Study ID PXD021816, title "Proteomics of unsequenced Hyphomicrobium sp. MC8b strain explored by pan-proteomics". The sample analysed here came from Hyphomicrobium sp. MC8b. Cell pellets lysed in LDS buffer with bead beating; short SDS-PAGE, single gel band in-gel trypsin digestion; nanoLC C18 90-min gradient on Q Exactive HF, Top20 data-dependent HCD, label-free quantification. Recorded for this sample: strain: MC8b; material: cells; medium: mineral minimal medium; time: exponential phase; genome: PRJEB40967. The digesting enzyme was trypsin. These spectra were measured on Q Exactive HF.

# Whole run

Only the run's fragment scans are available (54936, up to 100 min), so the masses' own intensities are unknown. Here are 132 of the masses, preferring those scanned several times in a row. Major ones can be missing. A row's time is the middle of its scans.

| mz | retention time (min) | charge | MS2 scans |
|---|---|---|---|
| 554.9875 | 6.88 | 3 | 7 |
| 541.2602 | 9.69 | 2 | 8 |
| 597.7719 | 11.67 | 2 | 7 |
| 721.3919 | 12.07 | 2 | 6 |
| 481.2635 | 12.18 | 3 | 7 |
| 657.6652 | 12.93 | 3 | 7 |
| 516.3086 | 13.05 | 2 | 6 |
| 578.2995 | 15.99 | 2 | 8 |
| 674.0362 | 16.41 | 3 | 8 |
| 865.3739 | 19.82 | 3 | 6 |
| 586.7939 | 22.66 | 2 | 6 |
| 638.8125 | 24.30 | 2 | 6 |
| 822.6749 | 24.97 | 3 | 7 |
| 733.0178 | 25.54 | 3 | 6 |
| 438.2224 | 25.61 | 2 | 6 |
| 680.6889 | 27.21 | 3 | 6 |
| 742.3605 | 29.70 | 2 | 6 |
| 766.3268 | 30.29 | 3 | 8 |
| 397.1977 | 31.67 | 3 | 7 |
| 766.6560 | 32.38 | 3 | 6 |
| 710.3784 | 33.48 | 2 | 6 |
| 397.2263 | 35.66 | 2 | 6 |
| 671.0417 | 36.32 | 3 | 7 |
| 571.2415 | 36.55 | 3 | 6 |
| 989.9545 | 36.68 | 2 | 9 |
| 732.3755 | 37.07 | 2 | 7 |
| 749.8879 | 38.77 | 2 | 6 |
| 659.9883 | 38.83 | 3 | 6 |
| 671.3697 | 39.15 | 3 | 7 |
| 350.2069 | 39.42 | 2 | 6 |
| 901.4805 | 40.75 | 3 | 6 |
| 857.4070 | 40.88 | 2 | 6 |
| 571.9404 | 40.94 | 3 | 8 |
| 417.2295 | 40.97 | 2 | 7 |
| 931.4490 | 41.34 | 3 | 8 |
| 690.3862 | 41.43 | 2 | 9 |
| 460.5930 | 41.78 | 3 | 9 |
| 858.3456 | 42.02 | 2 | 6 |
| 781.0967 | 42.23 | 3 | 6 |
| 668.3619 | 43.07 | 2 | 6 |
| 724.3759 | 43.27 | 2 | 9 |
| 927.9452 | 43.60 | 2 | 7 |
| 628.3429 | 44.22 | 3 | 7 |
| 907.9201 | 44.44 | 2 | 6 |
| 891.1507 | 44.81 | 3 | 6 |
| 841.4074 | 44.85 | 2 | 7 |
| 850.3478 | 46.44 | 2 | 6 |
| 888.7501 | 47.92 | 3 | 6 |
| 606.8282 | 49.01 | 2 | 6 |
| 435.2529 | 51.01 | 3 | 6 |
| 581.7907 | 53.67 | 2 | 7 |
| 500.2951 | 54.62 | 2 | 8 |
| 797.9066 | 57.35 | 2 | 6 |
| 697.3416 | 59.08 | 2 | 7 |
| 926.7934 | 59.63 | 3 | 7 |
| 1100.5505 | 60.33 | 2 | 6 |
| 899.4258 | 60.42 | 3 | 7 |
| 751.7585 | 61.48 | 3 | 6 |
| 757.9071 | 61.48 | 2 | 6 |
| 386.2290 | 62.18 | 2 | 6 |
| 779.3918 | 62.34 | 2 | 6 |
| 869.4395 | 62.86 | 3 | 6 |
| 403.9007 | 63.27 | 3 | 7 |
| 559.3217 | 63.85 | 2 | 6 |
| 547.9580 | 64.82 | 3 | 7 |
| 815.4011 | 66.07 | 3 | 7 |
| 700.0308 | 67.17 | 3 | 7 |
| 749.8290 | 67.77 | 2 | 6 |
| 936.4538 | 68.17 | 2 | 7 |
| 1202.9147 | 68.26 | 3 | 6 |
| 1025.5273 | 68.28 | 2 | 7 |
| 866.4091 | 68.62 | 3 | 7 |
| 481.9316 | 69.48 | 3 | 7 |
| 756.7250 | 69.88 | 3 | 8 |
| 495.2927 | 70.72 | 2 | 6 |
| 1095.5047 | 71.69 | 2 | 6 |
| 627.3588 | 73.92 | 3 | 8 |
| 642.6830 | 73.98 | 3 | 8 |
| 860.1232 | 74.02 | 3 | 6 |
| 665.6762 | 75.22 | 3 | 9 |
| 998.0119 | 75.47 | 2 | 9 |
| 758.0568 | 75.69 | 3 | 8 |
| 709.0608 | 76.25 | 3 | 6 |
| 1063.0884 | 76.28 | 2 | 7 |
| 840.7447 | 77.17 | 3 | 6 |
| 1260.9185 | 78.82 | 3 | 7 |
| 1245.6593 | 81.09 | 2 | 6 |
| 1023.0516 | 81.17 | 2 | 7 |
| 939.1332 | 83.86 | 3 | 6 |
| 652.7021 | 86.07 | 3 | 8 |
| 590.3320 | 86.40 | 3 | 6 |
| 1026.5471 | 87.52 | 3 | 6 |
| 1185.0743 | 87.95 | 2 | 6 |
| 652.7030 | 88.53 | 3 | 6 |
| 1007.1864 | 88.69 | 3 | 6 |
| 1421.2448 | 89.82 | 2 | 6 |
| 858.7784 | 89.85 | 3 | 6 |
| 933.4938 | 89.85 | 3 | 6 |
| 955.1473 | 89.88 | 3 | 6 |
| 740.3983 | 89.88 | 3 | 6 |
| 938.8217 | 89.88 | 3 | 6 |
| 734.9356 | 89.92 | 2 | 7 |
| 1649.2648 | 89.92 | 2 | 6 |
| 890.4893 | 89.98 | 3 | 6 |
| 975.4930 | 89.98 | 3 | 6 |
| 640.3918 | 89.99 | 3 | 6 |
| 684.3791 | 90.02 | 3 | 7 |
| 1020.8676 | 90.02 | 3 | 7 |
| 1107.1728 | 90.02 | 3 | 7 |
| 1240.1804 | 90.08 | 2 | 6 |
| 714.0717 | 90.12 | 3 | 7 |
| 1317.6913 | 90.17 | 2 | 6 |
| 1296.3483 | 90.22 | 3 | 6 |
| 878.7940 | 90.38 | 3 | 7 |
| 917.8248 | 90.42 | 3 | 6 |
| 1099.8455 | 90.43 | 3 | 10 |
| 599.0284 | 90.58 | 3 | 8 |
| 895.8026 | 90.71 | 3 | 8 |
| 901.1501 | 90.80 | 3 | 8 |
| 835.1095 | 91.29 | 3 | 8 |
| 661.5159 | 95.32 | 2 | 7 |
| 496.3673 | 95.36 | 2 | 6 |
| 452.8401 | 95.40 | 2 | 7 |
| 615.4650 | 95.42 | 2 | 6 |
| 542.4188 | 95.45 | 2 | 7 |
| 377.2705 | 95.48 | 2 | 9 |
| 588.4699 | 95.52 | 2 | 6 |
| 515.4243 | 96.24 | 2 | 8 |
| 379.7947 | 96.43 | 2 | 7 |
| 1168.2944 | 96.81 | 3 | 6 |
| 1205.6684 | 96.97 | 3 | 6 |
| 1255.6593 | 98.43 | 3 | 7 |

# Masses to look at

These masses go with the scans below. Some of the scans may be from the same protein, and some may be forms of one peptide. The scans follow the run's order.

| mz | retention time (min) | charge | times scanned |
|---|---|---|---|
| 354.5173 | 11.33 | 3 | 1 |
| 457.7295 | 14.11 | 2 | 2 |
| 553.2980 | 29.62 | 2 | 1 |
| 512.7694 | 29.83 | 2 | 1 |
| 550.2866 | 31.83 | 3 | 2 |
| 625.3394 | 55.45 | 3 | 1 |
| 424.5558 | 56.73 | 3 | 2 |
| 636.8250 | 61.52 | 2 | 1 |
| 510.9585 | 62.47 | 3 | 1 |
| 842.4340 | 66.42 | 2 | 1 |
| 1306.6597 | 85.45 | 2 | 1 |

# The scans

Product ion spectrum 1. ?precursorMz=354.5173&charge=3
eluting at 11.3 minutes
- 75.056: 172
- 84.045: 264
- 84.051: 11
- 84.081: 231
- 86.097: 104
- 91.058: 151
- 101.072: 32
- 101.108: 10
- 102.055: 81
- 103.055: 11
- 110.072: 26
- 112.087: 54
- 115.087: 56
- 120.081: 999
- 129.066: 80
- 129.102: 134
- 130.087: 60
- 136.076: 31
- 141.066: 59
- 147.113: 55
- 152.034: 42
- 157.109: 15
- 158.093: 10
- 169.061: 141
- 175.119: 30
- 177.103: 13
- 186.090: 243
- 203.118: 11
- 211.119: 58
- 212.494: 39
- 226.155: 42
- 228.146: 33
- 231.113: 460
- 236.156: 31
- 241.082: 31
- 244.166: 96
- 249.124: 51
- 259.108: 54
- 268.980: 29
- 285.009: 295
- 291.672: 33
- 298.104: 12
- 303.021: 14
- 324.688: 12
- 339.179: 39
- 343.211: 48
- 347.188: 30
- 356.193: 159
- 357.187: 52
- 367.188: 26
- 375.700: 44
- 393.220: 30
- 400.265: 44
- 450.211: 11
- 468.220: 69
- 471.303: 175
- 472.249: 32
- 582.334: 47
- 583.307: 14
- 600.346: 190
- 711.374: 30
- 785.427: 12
Best hit: not identified

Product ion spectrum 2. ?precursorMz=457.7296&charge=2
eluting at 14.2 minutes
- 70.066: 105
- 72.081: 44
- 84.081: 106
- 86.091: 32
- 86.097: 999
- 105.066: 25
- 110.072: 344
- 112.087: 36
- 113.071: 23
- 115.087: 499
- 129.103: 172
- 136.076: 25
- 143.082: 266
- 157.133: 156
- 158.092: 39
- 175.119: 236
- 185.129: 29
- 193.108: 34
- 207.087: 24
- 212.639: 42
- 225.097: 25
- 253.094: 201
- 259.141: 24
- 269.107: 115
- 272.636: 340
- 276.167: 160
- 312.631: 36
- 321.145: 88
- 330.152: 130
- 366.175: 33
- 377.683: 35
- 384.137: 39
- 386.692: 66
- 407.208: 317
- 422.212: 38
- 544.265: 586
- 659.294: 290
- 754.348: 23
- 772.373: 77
Best hit: unassigned

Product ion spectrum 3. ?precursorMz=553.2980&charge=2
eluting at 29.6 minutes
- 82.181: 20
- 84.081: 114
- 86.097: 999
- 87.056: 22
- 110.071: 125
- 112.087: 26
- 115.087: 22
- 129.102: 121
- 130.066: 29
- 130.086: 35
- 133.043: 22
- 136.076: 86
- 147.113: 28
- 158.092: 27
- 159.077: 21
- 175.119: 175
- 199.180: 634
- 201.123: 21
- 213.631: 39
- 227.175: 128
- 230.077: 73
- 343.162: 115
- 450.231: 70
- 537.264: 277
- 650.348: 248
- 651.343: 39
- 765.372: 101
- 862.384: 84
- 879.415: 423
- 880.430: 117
Best hit: LINDISSTSR
Confidence: 0.95
Protein: histidine kinase (HYPDE_34458, N0B6E4, Hyphomicrobium denitrificans)
Annotated peaks: 86.097 (imm(L/I)), 199.180 (a2), 879.415 (y8), 537.264 (y5), 650.348 (y6), 175.119 (y1), 227.175 (b2), 343.162 (int(IND)), 765.372 (y7), 862.384 (y8-NH3), 230.077 (int(ND)), 450.231 (y4), 158.092 (y1-NH3), 112.087 (imm(R-NH3)), 87.056 (imm(N)), 201.123 (int(IS))

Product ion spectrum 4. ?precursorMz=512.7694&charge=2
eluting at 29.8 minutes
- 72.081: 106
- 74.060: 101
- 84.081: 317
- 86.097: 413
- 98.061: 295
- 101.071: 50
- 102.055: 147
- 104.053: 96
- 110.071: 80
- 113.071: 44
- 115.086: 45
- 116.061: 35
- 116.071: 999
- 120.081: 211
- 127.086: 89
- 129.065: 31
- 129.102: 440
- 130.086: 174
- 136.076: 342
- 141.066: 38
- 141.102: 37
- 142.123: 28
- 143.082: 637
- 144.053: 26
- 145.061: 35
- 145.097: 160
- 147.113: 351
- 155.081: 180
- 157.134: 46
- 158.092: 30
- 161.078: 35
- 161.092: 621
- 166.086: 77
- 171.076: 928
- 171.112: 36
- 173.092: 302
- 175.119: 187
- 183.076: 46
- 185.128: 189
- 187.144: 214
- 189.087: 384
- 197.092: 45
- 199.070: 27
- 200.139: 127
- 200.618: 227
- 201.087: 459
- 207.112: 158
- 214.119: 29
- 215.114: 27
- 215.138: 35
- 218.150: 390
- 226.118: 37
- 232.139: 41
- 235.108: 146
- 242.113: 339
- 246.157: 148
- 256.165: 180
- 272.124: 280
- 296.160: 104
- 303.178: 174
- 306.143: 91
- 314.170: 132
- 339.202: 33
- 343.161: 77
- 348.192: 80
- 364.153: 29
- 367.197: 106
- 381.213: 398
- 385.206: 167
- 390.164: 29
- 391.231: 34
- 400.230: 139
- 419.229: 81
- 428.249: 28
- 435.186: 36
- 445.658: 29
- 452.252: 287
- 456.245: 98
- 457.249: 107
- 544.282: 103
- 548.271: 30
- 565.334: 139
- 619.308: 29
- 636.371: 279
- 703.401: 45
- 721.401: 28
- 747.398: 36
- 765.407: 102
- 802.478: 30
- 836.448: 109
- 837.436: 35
Best hit: STAEALAYAK
Confidence: 0.99
Protein: histidine kinase (HYPDE_34458, N0B6E4, Hyphomicrobium denitrificans)
Annotated peaks: 171.076 (b2-H2O), 161.092 (a2), 129.102 (y1-H2O), 86.097 (imm(L/I)), 381.213 (y3), 218.150 (y2), 189.087 (b2), 147.113 (y1), 136.076 (imm(Y)), 242.113 (b3-H2O), 84.081 (imm(K-NH3)), 452.252 (y4), 272.124 (int(AEA)), 636.371 (y6), 256.165 (int(ALA)), 130.086 (y1-NH3), 385.206 (int(AEAL)), 102.055 (imm(E)), 565.334 (y5), 314.170 (int(EAL)), 200.139 (y2-H2O), 836.448 (y8), 296.160 (int(EAL-H2O)), 765.407 (y7), 74.060 (imm(T)), 306.143 (int(AYA)), 419.229 (int(ALAY)), 348.192 (int(LAY)), 747.398 (y7-H2O)

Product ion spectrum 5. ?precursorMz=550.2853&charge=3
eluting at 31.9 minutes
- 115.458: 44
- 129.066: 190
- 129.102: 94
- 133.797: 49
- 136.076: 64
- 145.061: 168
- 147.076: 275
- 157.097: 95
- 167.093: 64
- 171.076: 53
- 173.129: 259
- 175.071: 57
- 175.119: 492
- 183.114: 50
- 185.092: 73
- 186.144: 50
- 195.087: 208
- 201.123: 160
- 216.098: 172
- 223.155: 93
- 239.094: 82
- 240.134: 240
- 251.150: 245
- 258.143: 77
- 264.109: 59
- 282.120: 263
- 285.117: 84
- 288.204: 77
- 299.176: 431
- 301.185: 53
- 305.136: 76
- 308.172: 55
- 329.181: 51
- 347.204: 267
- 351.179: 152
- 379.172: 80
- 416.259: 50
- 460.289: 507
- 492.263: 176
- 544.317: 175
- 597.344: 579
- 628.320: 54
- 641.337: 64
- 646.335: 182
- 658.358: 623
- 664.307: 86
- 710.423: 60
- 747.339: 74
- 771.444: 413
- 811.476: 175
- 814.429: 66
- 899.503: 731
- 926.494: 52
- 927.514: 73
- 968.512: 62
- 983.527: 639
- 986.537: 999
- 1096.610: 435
Best hit: none found

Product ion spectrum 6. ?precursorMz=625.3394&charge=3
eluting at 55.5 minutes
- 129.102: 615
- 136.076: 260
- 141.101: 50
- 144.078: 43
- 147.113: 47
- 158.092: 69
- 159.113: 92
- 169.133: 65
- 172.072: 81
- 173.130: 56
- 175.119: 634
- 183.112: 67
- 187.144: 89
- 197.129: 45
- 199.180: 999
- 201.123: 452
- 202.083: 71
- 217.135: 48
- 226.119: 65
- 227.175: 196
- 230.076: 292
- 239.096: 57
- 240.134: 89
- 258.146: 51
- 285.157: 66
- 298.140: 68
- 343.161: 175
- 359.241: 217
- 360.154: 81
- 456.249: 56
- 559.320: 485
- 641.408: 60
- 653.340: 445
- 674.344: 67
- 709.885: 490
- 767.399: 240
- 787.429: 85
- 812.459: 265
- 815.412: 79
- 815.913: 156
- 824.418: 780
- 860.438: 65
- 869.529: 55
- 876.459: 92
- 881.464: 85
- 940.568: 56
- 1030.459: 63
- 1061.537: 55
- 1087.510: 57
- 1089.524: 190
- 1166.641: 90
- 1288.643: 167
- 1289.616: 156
Best hit: LINDISSTSRLDAELAR
Confidence: 0.99
Protein: histidine kinase (HYPDE_34458, N0B6E4, Hyphomicrobium denitrificans)
Annotated peaks: 199.180 (a2), 824.418 (y15(2+)), 175.119 (y1), 709.885 (y13(2+)), 559.320 (y5), 201.123 (int(IS)), 653.340 (y12(2+)), 230.076 (int(ND)), 767.399 (y14(2+)), 359.241 (y3), 227.175 (b2), 343.161 (int(IND)), 1288.643 (y12-NH3), 815.913 (y15-NH3(2+)), 787.429 (y7), 815.412 (y15-H2O(2+)), 202.083 (int(ND-CO)), 158.092 (y1-NH3), 674.344 (y6), 183.112 (int(IS-H2O)), 456.249 (b4), 173.130 (int(IS-CO))

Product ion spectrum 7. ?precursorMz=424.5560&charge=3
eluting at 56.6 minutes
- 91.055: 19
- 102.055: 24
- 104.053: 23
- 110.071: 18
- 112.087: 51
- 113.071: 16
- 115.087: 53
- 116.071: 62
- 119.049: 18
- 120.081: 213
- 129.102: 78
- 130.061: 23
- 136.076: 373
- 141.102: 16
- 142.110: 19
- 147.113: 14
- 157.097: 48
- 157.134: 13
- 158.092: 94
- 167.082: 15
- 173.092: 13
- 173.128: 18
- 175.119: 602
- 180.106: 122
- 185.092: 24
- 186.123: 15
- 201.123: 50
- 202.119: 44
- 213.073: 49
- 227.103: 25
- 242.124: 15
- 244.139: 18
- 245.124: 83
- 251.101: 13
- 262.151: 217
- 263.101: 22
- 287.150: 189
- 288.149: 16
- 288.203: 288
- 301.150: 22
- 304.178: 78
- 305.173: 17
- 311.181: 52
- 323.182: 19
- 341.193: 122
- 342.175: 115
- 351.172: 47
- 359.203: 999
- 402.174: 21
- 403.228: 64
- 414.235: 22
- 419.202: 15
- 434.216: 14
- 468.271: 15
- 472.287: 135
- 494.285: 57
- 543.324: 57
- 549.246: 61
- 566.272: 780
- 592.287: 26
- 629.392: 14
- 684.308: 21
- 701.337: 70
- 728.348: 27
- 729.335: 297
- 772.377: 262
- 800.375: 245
Best hit: unassigned

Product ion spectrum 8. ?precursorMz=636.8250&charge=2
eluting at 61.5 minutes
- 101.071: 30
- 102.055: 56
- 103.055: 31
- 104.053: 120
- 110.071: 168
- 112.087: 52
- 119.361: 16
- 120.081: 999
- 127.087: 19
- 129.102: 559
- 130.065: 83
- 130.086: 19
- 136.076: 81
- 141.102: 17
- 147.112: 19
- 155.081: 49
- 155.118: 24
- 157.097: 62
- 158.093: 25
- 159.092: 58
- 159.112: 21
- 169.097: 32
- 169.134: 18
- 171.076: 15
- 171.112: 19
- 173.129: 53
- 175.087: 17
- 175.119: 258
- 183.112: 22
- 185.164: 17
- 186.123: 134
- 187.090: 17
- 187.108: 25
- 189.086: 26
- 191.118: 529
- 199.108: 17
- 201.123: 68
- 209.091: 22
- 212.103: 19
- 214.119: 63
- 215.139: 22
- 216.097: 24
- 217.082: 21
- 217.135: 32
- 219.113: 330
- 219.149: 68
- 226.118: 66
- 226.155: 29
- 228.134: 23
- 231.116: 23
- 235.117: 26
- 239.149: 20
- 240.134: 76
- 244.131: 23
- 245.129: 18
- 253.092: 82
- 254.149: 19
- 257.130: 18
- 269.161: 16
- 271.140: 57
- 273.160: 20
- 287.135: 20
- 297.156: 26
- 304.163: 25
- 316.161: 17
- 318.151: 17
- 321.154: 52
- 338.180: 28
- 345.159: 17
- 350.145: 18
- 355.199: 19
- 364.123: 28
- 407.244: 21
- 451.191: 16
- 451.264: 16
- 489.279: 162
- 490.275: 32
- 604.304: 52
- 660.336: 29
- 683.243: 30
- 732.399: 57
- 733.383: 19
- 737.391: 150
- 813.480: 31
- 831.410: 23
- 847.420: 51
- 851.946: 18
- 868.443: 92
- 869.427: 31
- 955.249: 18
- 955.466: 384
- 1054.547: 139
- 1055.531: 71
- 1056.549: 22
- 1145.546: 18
Best hit: AFVAM(ox)TNALYR
Confidence: 0.55
Protein: histidine kinase (HYPDE_34458, N0B6E4, Hyphomicrobium denitrificans), if the peptide is right
Annotated peaks: 120.081 (imm(F)), 191.118 (a2), 955.466 (y8), 219.113 (b2), 175.119 (y1), 737.391 (y6), 1054.547 (y9), 104.053 (imm(M)), 136.076 (imm(Y)), 112.087 (imm(R-NH3)), 321.154 (y2-NH3), 338.180 (y2), 158.093 (y1-NH3), 216.097 (int(TN)), 287.135 (int(TNA)), 171.112 (int(VA)), 451.264 (y3)

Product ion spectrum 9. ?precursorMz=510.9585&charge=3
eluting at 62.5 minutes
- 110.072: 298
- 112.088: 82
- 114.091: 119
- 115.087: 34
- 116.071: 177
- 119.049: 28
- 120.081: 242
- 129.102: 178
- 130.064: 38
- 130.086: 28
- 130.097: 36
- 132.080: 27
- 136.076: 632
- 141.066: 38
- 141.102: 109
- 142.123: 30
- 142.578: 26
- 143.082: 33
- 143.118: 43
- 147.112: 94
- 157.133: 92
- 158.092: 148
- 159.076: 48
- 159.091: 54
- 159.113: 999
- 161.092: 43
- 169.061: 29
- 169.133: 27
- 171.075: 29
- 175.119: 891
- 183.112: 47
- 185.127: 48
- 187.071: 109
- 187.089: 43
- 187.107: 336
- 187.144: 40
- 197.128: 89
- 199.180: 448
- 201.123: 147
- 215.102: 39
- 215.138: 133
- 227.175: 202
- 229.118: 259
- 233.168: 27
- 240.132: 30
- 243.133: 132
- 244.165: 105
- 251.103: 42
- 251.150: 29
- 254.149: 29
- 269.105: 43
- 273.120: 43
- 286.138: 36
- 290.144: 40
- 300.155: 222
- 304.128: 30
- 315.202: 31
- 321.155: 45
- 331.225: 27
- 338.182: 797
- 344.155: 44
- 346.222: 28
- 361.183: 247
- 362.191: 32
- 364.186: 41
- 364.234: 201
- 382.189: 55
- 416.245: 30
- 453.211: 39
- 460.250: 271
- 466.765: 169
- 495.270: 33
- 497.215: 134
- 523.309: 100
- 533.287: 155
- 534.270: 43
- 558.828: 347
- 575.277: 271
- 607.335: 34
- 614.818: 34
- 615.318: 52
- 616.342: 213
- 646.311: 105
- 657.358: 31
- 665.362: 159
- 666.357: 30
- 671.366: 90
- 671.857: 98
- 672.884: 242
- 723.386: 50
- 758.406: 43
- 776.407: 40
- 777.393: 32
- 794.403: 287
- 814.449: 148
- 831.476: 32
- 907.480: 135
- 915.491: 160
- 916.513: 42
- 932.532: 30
Best hit: SVLDALTGGATTIRR
Confidence: 0.98
Protein: Glyoxylase, beta-lactamase superfamily II (SAMN04488557_2022, A0A1I7NFT9, Hyphomicrobium facile)
Annotated peaks: 159.113 (a2), 175.119 (y1), 558.828 (y11(2+)), 187.107 (b2), 672.884 (y13(2+)), 300.155 (int(LDA)), 616.342 (y12(2+)), 466.765 (y9(2+)), 915.491 (y9-NH3), 814.449 (y8-NH3), 158.092 (y1-NH3), 523.309 (y10(2+)), 112.088 (imm(R-NH3)), 607.335 (y12-H2O(2+)), 831.476 (y8), 932.532 (y9), 416.245 (y8(2+)), 331.225 (y2)

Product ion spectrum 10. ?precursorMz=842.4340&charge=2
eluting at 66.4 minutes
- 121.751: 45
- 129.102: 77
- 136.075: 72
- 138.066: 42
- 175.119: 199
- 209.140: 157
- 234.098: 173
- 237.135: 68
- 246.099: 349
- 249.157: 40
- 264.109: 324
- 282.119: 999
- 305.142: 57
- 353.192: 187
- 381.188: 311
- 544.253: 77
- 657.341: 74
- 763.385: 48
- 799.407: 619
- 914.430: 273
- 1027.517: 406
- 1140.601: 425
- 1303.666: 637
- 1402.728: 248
Best hit: GSHVYLIDGSGYIFR
Confidence: 0.90
Annotated peaks: 282.119 (b3), 1303.666 (y11), 799.407 (y7), 1140.601 (y10), 1027.517 (y9), 264.109 (b3-H2O), 381.188 (b4), 914.430 (y8), 1402.728 (y12), 175.119 (y1), 353.192 (a4), 209.140 (int(HV-CO)), 544.253 (b5), 657.341 (b6), 136.075 (imm(Y)), 237.135 (int(HV))

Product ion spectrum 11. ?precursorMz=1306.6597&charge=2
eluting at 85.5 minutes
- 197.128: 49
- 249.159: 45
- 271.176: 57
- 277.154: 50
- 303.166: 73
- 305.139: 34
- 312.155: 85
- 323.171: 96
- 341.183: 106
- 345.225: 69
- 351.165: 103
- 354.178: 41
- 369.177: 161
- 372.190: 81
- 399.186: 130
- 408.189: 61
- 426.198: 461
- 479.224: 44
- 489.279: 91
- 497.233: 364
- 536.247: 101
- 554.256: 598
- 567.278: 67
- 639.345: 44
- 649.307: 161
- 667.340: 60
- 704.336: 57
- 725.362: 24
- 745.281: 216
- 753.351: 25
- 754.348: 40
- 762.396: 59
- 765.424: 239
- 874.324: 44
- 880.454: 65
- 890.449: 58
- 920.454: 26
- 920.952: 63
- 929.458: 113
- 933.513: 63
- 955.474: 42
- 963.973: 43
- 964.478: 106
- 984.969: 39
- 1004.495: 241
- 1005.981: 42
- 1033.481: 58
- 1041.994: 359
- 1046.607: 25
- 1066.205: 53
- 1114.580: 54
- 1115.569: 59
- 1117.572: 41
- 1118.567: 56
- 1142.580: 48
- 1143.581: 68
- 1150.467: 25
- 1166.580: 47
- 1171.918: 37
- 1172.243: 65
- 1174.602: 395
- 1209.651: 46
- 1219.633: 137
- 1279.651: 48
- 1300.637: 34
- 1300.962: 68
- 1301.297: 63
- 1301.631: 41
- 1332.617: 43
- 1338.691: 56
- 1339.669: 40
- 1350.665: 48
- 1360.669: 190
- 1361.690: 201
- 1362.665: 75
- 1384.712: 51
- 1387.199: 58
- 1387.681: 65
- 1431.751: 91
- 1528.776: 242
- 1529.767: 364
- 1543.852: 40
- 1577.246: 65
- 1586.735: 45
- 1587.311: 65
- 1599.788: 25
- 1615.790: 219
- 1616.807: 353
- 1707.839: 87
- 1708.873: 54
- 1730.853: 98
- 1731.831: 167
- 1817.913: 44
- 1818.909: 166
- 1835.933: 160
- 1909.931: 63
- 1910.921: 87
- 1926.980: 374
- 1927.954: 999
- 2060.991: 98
Best hit: unassigned

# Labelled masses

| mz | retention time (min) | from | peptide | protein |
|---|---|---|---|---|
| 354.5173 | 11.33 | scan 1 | unknown | - |
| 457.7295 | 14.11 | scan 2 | unknown | - |
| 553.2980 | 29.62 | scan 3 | LINDISSTSR | histidine kinase (N0B6E4) |
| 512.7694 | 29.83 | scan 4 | STAEALAYAK | histidine kinase (N0B6E4) |
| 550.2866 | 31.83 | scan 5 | unknown | - |
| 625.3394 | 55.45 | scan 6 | LINDISSTSRLDAELAR | histidine kinase (N0B6E4) |
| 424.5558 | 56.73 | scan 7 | unknown | - |
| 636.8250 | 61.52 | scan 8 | AFVAM(ox)TNALYR (uncertain) | histidine kinase (N0B6E4), if the peptide is right |
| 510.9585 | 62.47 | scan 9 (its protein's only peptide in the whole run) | SVLDALTGGATTIRR | Glyoxylase, beta-lactamase superfamily II (A0A1I7NFT9) (rests on one peptide) |
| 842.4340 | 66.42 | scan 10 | GSHVYLIDGSGYIFR | - |
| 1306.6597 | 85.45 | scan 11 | unknown | - |

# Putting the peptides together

- Scans 3, 4 and 6: 3 peptides of histidine kinase (HYPDE_34458, N0B6E4, Hyphomicrobium denitrificans). These scans cover residues 392-401 and 423-439 of its 614 residues. Scan 8 may belong here too.